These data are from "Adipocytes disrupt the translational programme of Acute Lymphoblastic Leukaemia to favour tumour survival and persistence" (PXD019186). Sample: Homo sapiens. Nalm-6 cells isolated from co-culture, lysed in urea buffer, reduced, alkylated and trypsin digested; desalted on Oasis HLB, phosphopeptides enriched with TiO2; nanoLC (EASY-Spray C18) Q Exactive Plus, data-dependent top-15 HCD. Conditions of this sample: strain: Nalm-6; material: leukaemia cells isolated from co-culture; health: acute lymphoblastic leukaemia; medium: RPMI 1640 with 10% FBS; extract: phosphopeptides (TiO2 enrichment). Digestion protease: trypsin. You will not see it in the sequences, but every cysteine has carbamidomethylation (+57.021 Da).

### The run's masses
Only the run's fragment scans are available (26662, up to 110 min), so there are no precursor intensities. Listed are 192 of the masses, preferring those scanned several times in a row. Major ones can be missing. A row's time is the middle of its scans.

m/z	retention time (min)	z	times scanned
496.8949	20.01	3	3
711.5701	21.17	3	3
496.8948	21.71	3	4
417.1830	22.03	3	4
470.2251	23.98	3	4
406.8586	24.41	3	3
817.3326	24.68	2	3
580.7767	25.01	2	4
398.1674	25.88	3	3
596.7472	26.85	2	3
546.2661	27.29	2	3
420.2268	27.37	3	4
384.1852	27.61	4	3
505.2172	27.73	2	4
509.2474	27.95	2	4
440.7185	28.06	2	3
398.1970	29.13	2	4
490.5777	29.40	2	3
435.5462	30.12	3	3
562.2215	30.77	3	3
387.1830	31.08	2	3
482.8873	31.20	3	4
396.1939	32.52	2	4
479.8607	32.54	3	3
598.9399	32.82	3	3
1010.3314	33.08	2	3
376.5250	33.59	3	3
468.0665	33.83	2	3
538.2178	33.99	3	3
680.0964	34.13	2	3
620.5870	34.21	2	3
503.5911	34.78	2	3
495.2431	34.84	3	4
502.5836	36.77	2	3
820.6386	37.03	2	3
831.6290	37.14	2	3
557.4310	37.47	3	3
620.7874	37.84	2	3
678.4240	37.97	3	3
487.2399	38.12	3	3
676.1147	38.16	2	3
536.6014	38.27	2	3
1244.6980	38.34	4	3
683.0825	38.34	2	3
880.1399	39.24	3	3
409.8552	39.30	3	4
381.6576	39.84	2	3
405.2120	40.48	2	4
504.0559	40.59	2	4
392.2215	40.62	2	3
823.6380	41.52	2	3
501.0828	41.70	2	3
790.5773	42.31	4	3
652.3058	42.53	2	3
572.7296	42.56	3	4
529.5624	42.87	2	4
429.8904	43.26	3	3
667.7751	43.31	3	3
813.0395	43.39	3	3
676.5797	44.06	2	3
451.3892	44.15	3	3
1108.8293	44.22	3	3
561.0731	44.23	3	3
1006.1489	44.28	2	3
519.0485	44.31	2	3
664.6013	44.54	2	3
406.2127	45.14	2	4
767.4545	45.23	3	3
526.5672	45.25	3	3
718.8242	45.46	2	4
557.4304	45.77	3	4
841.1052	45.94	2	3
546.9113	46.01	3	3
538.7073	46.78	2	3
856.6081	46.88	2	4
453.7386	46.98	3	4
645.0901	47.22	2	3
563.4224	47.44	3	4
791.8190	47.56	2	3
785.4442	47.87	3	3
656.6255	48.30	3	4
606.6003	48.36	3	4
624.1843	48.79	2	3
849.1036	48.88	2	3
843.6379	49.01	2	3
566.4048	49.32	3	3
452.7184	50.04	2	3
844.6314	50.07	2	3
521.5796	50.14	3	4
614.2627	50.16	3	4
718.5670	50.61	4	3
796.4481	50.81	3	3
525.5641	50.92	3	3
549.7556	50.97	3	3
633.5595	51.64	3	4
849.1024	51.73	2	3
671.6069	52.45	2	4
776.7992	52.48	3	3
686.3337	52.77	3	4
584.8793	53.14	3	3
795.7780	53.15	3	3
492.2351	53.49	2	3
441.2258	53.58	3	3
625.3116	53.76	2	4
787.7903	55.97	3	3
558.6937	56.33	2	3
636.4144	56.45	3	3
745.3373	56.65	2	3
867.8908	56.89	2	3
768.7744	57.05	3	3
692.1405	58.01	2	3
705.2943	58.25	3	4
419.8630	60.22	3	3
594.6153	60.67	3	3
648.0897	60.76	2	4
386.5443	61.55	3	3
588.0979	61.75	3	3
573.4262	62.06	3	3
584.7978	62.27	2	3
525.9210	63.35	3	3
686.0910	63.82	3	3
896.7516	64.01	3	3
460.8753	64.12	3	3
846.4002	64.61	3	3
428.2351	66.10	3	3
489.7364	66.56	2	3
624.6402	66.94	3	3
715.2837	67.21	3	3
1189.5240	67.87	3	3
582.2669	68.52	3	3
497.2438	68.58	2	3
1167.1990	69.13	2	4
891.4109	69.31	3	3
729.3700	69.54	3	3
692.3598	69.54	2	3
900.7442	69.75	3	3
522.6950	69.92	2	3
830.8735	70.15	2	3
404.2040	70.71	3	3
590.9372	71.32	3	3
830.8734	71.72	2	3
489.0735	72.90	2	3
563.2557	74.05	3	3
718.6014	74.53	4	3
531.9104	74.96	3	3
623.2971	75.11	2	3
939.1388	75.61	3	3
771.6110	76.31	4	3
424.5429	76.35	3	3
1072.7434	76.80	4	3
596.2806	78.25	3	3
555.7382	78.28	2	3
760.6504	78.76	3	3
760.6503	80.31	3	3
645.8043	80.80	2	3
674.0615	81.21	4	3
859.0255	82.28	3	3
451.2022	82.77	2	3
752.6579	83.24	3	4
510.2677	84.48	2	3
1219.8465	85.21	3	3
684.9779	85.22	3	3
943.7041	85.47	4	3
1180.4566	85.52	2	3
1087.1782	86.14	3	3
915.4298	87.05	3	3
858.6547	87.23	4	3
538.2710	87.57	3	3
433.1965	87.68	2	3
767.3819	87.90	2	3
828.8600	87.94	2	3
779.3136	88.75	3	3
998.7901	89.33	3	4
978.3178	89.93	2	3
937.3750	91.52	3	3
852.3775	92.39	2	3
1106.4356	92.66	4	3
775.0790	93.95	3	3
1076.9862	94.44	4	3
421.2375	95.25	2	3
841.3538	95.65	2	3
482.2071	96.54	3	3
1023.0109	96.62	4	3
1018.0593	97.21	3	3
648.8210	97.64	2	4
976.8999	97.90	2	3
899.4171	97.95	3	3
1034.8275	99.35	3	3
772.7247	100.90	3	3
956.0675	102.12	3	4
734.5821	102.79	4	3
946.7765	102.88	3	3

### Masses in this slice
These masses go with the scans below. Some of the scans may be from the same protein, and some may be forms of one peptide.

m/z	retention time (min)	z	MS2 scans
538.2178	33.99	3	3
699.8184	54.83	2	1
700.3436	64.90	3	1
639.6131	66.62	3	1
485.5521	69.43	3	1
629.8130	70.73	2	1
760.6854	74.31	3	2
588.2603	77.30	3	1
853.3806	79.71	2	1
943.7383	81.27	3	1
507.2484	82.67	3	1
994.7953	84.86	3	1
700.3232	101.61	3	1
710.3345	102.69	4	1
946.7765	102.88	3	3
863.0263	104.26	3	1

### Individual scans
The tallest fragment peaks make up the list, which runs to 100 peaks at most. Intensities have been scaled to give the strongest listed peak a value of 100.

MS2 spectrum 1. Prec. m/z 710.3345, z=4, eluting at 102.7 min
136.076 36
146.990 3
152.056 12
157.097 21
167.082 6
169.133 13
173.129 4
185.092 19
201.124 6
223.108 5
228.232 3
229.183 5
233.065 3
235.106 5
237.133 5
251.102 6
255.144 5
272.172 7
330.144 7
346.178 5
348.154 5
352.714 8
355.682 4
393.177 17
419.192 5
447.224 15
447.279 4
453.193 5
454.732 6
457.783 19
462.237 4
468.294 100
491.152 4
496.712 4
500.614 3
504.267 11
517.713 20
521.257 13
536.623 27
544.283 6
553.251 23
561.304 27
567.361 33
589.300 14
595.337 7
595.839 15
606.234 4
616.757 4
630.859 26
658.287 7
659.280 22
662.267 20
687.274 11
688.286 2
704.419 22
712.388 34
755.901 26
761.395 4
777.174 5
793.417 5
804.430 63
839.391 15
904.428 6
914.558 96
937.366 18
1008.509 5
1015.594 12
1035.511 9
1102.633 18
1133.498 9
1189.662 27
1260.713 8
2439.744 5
Ions assigned: y2 +PR = 272.172, y4 +PV = 468.294, y5 +V = 567.361, y6 +H = 704.419, y6++ = 352.714, y8 +PL = 914.558, y8++ = 457.783, y9 +T = 1015.594, y10 +S = 1102.633, y11 +S = 1189.662, y11++ = 595.337, y12 +A = 1260.713, y12++ = 630.859, y13++ +Y = 712.388, y14++ +S = 755.901, y14+++ = 504.267, y15++ +P = 804.430, y15+++ = 536.623, b2 +IS = 201.124, y2-NH3 = 255.144, b3-H2O = 346.178, b4-H3PO4 = 447.224, b5-H3PO4 = 544.283, b8-H3PO4 = 937.366, b10-H3PO4 = 1133.498, a2 = 173.129, int PS-CO = 157.097, int PS-H2O = 167.082, int PS = 185.092, int SY-CO = 223.108, int YA = 235.106, int HV = 237.133, int SY = 251.102, int PSY-H2O = 330.144, int PSY = 348.154, int PSYA = 419.192, int PPES(ph) = 491.152, int PPES(ph)PV = 687.274, Y immonium = 136.076
Match: ISYT(ph)PPES(ph)PVPSYASSTPLHVPVPR, 98%
Protein: Transcription factor ETV6 (ETV6, P41212)

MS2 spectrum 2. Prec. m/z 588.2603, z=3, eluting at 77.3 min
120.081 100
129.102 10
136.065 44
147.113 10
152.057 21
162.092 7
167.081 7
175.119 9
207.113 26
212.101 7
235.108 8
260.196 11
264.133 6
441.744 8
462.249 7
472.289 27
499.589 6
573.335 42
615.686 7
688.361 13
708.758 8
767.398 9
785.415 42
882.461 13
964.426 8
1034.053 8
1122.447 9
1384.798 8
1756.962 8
Ions assigned: y1 +R = 175.119, y4 +PSL = 472.289, y5 +T = 573.335, y6 +D = 688.361, y7 +P = 785.415, y8 +P = 882.461, y8++ = 441.744, b2 +FS = 235.108, y7-H2O = 767.398, a2 = 207.113, F immonium = 120.081
Match: FSTYSQS(ph)PPDTPSLR, 70%; else FSTYS(ph)QSPPDTPSLR, 15%; else FST(ph)YSQSPPDTPSLR, 5%; else FSTY(ph)SQSPPDTPSLR, 5%
Too few site-determining ions to place the modification firmly.
Protein: Rho family-interacting cell polarization regulator 1 (RIPOR1, Q6ZS17)

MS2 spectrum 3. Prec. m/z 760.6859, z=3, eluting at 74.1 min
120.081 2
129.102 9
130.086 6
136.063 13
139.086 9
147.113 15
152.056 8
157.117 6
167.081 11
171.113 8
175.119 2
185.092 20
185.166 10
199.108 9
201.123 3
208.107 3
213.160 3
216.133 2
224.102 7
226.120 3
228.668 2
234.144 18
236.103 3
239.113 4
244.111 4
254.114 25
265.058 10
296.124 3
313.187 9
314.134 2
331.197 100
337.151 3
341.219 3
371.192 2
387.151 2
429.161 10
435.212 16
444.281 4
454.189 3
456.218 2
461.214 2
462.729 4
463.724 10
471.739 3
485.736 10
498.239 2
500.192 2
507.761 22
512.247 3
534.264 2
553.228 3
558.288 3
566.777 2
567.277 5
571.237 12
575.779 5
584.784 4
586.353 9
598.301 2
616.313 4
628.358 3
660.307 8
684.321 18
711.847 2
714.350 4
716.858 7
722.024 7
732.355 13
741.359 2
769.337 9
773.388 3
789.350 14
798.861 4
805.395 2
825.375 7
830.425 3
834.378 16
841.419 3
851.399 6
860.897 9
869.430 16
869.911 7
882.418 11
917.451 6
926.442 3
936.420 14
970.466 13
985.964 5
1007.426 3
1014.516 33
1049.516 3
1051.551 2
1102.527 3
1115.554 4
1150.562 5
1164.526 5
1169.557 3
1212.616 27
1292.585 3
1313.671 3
Ions assigned: y1 +K = 147.113, y2 +S = 234.144, y3 +P = 331.197, y4 +I = 444.281, y6 +AA = 586.353, y8 +ED = 830.425, y9 +S = 917.451, y10 +P = 1014.516, y10++ = 507.761, y11 +T = 1115.554, y11++ = 558.288, y12 +P = 1212.616, y13 +T = 1313.671, b2 +S(ph)P = 265.058, y1-H2O = 129.102, y1-NH3 = 130.086, y2-H2O = 216.133, y3-H2O = 313.187, y12-NH3++ = 598.301, y14-H2O++ = 716.858, y15-H2O++ = 773.388, b2-H3PO4 = 167.081, b3-H3PO4 = 254.114, b7-H3PO4 = 732.355, b8-H3PO4 = 869.430, b8-H3PO4++ = 435.212, b9-H3PO4 = 970.466, b9-H3PO4++ = 485.736, b10-H3PO4++ = 534.264, b11-H3PO4++ = 584.784, b14-H3PO4++ = 741.359, b15-H3PO4++ = 798.861, b16-H3PO4++ = 834.378, b17-H3PO4++ = 869.911, b18-H3PO4++ = 926.442, int TP-CO = 171.113, int PS = 185.092, int TP = 199.108, int HT = 239.113, int PSE-H2O = 296.124, int PSE = 314.134, int DAAI = 371.192, int EDAA = 387.151, int PSED = 429.161, int PSEDAA = 571.237
Match: S(ph)PSTTYLHTPTPSEDAAIPSK, 85%; else SPS(ph)TTYLHTPTPSEDAAIPSK, 5%
Too few site-determining ions to place the modification firmly.
Protein: Chromatin assembly factor 1 subunit A (CHAF1A, Q13111)

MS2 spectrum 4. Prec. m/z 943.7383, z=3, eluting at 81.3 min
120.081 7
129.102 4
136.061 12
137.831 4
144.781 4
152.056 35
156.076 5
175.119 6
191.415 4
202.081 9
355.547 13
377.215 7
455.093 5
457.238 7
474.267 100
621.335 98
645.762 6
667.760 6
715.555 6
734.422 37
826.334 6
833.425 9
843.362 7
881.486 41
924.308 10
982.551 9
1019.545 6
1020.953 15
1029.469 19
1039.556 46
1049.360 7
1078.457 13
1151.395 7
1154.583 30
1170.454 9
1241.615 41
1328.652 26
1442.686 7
Ions assigned: y1 +R = 175.119, y3 +TT = 377.215, y4 +P = 474.267, y5 +F = 621.335, y6 +I = 734.422, y7 +F = 881.486, y9 +GT = 1039.556, y10 +D = 1154.583, y11 +S = 1241.615, y12 +S = 1328.652, y13 +N = 1442.686, y4-NH3 = 457.238, b8-H3PO4 = 843.362, b8-NH3 = 924.308, int NS = 202.081, F immonium = 120.081
Match: QGSRES(ph)TDGSTNSNSSDGTFIFPTTR, 30%; else QGS(ph)RESTDGSTNSNSSDGTFIFPTTR, 30%; else QGSREST(ph)DGSTNSNSSDGTFIFPTTR, 10%; else QGSRESTDGS(ph)TNSNSSDGTFIFPTTR, 10%
Too few site-determining ions to place the modification firmly.
Protein: Regulating synaptic membrane exocytosis protein 3 (RIMS3, Q9UJD0), if the peptide is right

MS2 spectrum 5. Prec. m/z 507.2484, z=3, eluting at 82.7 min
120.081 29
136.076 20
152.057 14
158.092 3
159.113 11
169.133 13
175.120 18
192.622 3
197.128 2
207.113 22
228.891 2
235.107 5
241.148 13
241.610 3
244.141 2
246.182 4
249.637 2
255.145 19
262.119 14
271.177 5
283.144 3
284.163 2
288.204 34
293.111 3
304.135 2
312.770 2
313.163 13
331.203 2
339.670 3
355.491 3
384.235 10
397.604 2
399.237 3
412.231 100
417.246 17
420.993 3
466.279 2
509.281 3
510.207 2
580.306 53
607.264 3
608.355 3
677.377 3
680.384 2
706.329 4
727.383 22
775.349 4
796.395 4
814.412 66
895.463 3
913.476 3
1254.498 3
Ions assigned: y1 +R = 175.120, y2 +I = 288.204, y3 +E = 417.246, y4 +Y = 580.306, y5 +F = 727.383, y6 +S = 814.412, y7 +V = 913.476, b2 +SR = 244.141, b4 +S(ph)V = 510.207, b5 +P = 607.264, b5++ = 304.135, b6 +V = 706.329, y1-NH3 = 158.092, y2-NH3 = 271.177, y3-H2O = 399.237, y6-H2O = 796.395, y7-H2O = 895.463, b3-H3PO4 = 313.163, b4-H3PO4 = 412.231, b5-H3PO4 = 509.281, b5-H3PO4++ = 255.145, b6-H3PO4 = 608.355, b7-H2O = 775.349, int VP-CO = 169.133, int VP = 197.128, int SF-CO = 207.113, int SF = 235.107, int PVS = 284.163, int YE = 293.111, F immonium = 120.081, Y immonium = 136.076
Match: SRS(ph)VPVSFYEIR, 95%
Protein: Rho guanine nucleotide exchange factor 18 (ARHGEF18, Q6ZSZ5)

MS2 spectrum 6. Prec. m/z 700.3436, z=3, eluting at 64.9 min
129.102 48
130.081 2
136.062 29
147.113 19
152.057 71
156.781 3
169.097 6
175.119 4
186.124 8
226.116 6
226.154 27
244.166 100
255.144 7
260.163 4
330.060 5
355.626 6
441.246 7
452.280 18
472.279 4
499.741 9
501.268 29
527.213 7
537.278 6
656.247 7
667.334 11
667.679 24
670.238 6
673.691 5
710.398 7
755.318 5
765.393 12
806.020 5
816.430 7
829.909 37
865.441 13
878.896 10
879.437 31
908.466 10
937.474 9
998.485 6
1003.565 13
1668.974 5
Ions assigned: y1 +K = 147.113, y2 +P = 244.166, y4 +EV = 472.279, y9 = 998.485, y9++ = 499.741, y15++ = 816.430, b2 +KG = 186.124, b16++ = 878.896, y1-H2O = 129.102, y2-H2O = 226.154, y16-NH3++ = 865.441, y17-H3PO4++ = 908.466, b2-NH3 = 169.097, b3-H3PO4 = 255.144, b7-H3PO4 = 710.398, b10-H3PO4 = 1003.565, b15-H3PO4++ = 765.393, b16-H3PO4++ = 829.909, b17-H3PO4++ = 879.437, precursor-H3PO4+++ = 667.679, int PQGED = 527.213, int PQGEDE = 656.247
Match: KGS(ph)DALRPPVPQGEDEVPK, 99%
Protein: EH domain-binding protein 1-like protein 1 (EHBP1L1, Q8N3D4)

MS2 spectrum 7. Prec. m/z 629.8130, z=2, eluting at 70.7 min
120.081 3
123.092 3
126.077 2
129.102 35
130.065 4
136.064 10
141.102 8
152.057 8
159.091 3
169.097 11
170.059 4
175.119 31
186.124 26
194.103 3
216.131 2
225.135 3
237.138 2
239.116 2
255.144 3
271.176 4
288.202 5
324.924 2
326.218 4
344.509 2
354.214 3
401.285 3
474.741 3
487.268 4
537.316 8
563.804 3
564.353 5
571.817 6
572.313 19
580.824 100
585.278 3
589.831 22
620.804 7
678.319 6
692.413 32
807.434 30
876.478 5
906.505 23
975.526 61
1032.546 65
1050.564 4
Ions assigned: y1 +R = 175.119, y2 +L = 288.202, y3 +L = 401.285, y4 +Y = 564.353, y5 +Q = 692.413, y6 +D = 807.434, y7 +V = 906.505, b2 +KG = 186.124, y2-NH3 = 271.176, y8-H3PO4 = 975.526, y9-H3PO4 = 1032.546, b2-NH3 = 169.097, b3-H3PO4 = 255.144, b4-H3PO4 = 354.214, precursor-H3PO4++ = 580.824, precursor-H2O++ = 620.804
Match: KGS(ph)VDQYLLR, 99%
Protein: E3 ubiquitin-protein ligase RNF169 (RNF169, Q8NCN4)

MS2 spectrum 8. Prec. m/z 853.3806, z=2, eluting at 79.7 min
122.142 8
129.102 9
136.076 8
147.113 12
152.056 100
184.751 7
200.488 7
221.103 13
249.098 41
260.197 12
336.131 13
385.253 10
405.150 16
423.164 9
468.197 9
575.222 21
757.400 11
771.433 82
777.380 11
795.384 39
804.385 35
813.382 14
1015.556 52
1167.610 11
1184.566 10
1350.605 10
Ions assigned: y3 +PLR = 385.253, y7 = 771.433, y9 +PF = 1015.556, b2 +(pyro)-QH = 249.098, b3 +S = 336.131, b4 +S = 423.164, b4-H2O = 405.150, a2 = 221.103, precursor-H3PO4++ = 804.385
Match: (pyro)-QHSSTS(ph)PFPTSTPLR, 65%; else (pyro)-QHSS(ph)TSPFPTSTPLR, 20%; else (pyro)-QHSST(ph)SPFPTSTPLR, 10%
Too few site-determining ions to place the modification firmly.
Protein: Chromatin assembly factor 1 subunit A (CHAF1A, Q13111)

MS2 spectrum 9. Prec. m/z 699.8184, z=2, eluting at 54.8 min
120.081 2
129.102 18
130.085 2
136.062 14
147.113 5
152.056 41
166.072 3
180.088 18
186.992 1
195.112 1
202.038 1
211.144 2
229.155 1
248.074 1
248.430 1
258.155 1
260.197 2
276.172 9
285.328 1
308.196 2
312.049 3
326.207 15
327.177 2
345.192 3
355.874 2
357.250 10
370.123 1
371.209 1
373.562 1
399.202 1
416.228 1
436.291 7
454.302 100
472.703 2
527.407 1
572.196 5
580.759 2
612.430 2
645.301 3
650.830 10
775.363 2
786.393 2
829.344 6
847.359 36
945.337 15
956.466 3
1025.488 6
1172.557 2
Ions assigned: y1 +K = 147.113, y2 +L = 260.197, y3 +P = 357.250, y4 +P = 454.302, y10 = 956.466, b2 +KF = 276.172, b9 = 945.337, y1-H2O = 129.102, y1-NH3 = 130.085, y4-H2O = 436.291, y11-H3PO4 = 1025.488, y12-H3PO4 = 1172.557, b3-H3PO4 = 345.192, b4-H3PO4 = 416.228, b7-H3PO4 = 645.301, b9-H3PO4 = 847.359, precursor-H3PO4++ = 650.830, int PP = 195.112, int PL = 211.144, int PPL = 308.196, F immonium = 120.081
Match: KFS(ph)AGGDSDPPLK, 95%
Protein: Zinc finger CCCH domain-containing protein 11A (ZC3H11A, O75152)

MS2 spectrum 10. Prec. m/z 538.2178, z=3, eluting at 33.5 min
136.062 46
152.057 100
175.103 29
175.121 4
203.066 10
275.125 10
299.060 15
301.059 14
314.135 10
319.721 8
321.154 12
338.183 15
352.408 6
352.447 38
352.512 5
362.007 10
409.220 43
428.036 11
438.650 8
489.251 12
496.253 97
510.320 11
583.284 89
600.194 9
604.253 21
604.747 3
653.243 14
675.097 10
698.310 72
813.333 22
Ions assigned: y1 +R = 175.121, y2 +Y = 338.183, y3 +A = 409.220, y4 +S = 496.253, y5 +S = 583.284, y6 +D = 698.310, y7 +D = 813.333, y11++ = 653.243, y2-NH3 = 321.154, y11-H3PO4++ = 604.253, int SD = 203.066, int HH = 275.125
Match: IGHHS(ph)TSDDSSAYR, 50%; else IGHHST(ph)SDDSSAYR, 25%; else IGHHSTS(ph)DDSSAYR, 25%
Too few site-determining ions to place the modification firmly.
Protein: 2-oxoisovalerate dehydrogenase subunit alpha, mitochondrial (BCKDHA, P12694)

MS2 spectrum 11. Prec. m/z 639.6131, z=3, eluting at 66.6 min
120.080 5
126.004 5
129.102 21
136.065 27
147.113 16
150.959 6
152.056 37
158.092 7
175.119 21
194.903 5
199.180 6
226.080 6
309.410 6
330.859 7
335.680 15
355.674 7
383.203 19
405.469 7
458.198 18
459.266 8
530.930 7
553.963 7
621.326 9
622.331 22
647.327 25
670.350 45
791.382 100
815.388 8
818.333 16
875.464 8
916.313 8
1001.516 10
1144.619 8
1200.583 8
Ions assigned: y1 +R = 175.119, y4 +NAV = 459.266, y6 +GM = 647.327, y8 +GS = 791.382, y10 +PL = 1001.516, b8 = 916.313, y1-NH3 = 158.092, b8-H3PO4 = 818.333, b9-H3PO4++ = 458.198
Match: SGSS(ph)MKEEPLGSGMNAVR, 35%; else SGS(ph)SMKEEPLGSGMNAVR, 30%; else S(ph)GSSMKEEPLGSGMNAVR, 25%
Too few site-determining ions to place the modification firmly.
Protein: Transcription factor COE1 (EBF1, Q9UH73)

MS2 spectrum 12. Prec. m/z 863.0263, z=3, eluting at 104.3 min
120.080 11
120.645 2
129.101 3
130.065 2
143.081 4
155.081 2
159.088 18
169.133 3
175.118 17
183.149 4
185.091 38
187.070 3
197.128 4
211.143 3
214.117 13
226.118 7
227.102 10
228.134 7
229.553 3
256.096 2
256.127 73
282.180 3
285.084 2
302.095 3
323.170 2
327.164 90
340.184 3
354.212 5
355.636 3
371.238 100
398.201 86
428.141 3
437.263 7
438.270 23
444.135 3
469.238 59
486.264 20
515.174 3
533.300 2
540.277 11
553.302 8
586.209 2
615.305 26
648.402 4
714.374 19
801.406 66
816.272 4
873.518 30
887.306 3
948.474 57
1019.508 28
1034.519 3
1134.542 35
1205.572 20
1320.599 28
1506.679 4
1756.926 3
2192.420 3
Ions assigned: y1 +R = 175.118, y3 +PV = 371.238, y4 +D = 486.264, y5 +E = 615.305, y6 +V = 714.374, y7 +S = 801.406, y8 +F = 948.474, y9 +A = 1019.508, y10 +D = 1134.542, y11 +A = 1205.572, y12 +D = 1320.599, y13 +W = 1506.679, b2 +(ac)-AA = 185.091, b3 +A = 256.127, b4 +A = 327.164, b5 +A = 398.201, b6 +A = 469.238, b7 +A = 540.277, y3-NH3 = 354.212, a3 = 228.134, int AA = 143.081, int PV-CO = 169.133, int DA = 187.070, int PV = 197.128, int AAA = 214.117, int DAD = 302.095, F immonium = 120.080, W immonium = 159.088
Match: (ac)-AAAAAAAGDS(ph)DSWDADAFSVEDPVR, 60%; else (ac)-AAAAAAAGDSDS(ph)WDADAFSVEDPVR, 40%
Too few site-determining ions to place the modification firmly.
Protein: Eukaryotic translation initiation factor 3 subunit J (EIF3J, O75822)

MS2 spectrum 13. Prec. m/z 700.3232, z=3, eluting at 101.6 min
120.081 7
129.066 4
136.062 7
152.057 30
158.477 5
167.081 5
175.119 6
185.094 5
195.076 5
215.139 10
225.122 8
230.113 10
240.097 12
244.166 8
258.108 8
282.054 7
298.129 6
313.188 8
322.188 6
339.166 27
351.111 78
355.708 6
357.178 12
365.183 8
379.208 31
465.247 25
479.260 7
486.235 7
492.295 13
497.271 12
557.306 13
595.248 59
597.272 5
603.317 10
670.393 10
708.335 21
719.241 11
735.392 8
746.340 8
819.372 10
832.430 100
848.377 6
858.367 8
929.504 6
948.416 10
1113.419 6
Ions assigned: y2 +PK = 244.166, y5 +PSS(ph) = 595.248, y5++ = 298.129, y6 +L = 708.335, y10++ = 597.272, b3 +ELN = 357.178, b5 +FV = 603.317, y3-H3PO4 = 313.188, y5-H3PO4 = 497.271, y8-NH3 = 948.416, b2-H2O = 225.122, b3-H2O = 339.166, b4-H2O = 486.235, a2 = 215.139, F immonium = 120.081
Match: ELNFVTDSVEQELPSS(ph)PK, 85%
Protein: Centrosomal protein of 76 kDa (CEP76, Q8TAP6)

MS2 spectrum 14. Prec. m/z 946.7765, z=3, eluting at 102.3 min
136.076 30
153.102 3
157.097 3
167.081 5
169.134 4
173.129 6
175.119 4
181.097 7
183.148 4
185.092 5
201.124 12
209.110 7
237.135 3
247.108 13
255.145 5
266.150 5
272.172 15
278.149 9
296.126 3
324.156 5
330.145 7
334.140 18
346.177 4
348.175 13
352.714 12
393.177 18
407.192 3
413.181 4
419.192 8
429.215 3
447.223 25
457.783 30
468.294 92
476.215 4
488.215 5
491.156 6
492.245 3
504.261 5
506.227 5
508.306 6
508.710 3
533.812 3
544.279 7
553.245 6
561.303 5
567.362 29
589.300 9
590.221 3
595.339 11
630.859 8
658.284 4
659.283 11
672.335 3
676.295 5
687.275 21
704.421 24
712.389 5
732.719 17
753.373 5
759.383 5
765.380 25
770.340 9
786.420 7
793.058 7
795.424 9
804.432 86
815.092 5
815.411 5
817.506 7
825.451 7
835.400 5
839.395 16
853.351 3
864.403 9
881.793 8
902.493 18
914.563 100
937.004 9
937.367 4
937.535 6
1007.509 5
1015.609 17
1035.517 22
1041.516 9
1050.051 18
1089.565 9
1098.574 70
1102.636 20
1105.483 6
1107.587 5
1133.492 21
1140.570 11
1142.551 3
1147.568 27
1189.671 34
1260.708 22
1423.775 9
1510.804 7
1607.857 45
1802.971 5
The same neutral mass as scan 1, in a different charge state and at about the same time. The peaks in common include that scan's y9, y10, y11, y11++, y12, y12++, y13++ and y15++.
Ions assigned: y1 +R = 175.119, y2 +P = 272.172, y4 +PV = 468.294, y5 +V = 567.362, y6 +H = 704.421, y6++ = 352.714, y7 +L = 817.506, y8 +P = 914.563, y8++ = 457.783, y9 +T = 1015.609, y9++ = 508.306, y10 +S = 1102.636, y11 +S = 1189.671, y11++ = 595.339, y12 +A = 1260.708, y12++ = 630.859, y13 +Y = 1423.775, y13++ = 712.389, y14 +S = 1510.804, y15 +P = 1607.857, y15++ = 804.432, y17++ +PV = 902.493, y21++ = 1147.568, b2 +IS = 201.124, y2-NH3 = 255.145, y15-H2O++ = 795.424, y18-H3PO4++ = 937.004, y19-H2O++ = 1041.516, y20-H3PO4++ = 1050.051, y21-H3PO4++ = 1098.574, b3-H2O = 346.177, b4-H3PO4 = 447.223, b5-H3PO4 = 544.279, b8-H3PO4 = 937.367, b10-H3PO4 = 1133.492, a2 = 173.129, int PS-CO = 157.097, int PS-H2O = 167.081, int PS = 185.092, int HV = 237.135, int PPE = 324.156, int PSYA = 419.192, int PPES(ph) = 491.156, int PSYAS = 506.227, int PES(ph)PV = 590.221, int PPES(ph)PV = 687.275, Y immonium = 136.076
Match: ISYT(ph)PPES(ph)PVPSYASSTPLHVPVPR, 95%
Protein: Transcription factor ETV6 (ETV6, P41212)

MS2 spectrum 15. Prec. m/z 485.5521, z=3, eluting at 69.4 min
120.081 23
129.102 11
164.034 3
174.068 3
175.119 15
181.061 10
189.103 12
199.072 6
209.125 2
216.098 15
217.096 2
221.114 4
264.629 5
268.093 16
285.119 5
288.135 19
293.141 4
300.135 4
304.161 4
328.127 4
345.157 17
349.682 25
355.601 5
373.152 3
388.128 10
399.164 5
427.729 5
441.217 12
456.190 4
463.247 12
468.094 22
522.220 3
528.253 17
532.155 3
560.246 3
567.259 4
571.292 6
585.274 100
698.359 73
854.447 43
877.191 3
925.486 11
Ions assigned: y1 +R = 175.119, y2 +E = 304.161, y3 +H = 441.217, y3++ = 221.114, y4 +S = 528.253, y4++ = 264.629, y5 +G = 585.274, y5++ = 293.141, y6 +L = 698.359, y6++ = 349.682, y8 +GV = 854.447, y8++ = 427.729, y9 +A = 925.486, y9++ = 463.247, b2 +SQ = 216.098, y5-H2O = 567.259, y11-H3PO4++ = 571.292, b2-NH3 = 199.072, b3-H3PO4 = 285.119, b6-H3PO4 = 560.246, F immonium = 120.081
Match: SQS(ph)FAGVLGSHER, 99%
Protein: Rho family-interacting cell polarization regulator 1 (RIPOR1, Q6ZS17)

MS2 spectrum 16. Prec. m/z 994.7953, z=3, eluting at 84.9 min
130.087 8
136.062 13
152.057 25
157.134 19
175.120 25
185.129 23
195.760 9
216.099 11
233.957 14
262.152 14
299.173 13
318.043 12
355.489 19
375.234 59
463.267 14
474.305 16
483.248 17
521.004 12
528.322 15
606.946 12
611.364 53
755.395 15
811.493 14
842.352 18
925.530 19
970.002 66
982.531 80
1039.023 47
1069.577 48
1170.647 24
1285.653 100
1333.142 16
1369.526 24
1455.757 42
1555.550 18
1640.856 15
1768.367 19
Ions assigned: y1 +R = 175.120, y2 +S = 262.152, y3 +I = 375.234, y4 +V = 474.305, y5 +H = 611.364, y9 = 925.530, y9++ = 463.267, y11 +SG = 1069.577, y13 +DT = 1285.653, y15 +GI = 1455.757, y20++ = 970.002, b2 +AL = 185.129, b3 +N = 299.173, a2 = 157.134, int NT = 216.099
Match: ALNTTDSSSS(ph)PSLADGIDTSGGGSIHVISR, 40%; else ALNTTDSS(ph)SSPSLADGIDTSGGGSIHVISR, 15%; else ALNTTDS(ph)SSSPSLADGIDTSGGGSIHVISR, 10%; else ALNTTDSSS(ph)SPSLADGIDTSGGGSIHVISR, 10%
Too few site-determining ions to place the modification firmly.
Protein: Nuclear receptor subfamily 2 group C member 2 (NR2C2, P49116), if the peptide is right

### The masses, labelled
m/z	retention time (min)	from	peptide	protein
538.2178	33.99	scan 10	IGHHS(ph)TSDDSSAYR (site uncertain)	BCKDHA
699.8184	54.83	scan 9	KFS(ph)AGGDSDPPLK	ZC3H11A
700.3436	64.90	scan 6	KGS(ph)DALRPPVPQGEDEVPK	EHBP1L1
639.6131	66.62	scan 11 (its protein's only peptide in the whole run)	SGSS(ph)MKEEPLGSGMNAVR (site uncertain)	EBF1 (rests on one peptide)
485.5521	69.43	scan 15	SQS(ph)FAGVLGSHER	RIPOR1
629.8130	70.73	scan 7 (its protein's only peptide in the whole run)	KGS(ph)VDQYLLR	RNF169 (rests on one peptide)
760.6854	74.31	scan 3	S(ph)PSTTYLHTPTPSEDAAIPSK (site uncertain)	CHAF1A
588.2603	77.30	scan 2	FSTYSQS(ph)PPDTPSLR (site uncertain)	RIPOR1
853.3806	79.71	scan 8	(pyro)-QHSSTS(ph)PFPTSTPLR (site uncertain)	CHAF1A
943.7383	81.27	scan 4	QGSRES(ph)TDGSTNSNSSDGTFIFPTTR (only a guess)	RIMS3, if the peptide is right
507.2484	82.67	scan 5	SRS(ph)VPVSFYEIR	ARHGEF18
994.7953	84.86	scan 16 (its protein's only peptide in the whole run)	ALNTTDSSSS(ph)PSLADGIDTSGGGSIHVISR (only a guess)	NR2C2, if the peptide is right (rests on one peptide)
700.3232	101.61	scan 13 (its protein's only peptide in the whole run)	ELNFVTDSVEQELPSS(ph)PK	CEP76 (rests on one peptide)
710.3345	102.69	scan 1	ISYT(ph)PPES(ph)PVPSYASSTPLHVPVPR	ETV6
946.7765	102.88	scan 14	ISYT(ph)PPES(ph)PVPSYASSTPLHVPVPR	ETV6
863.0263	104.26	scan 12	(ac)-AAAAAAAGDS(ph)DSWDADAFSVEDPVR (site uncertain)	EIF3J

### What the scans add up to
- Scans 2 and 15: 2 peptides of Rho family-interacting cell polarization regulator 1 (RIPOR1, Q6ZS17). These scans cover residues 20-32 and 345-359 of its 1223 residues.
- Scans 3 and 8: 2 peptides of Chromatin assembly factor 1 subunit A (CHAF1A, Q13111). These scans cover residues 305-319 and 775-795 of its 956 residues.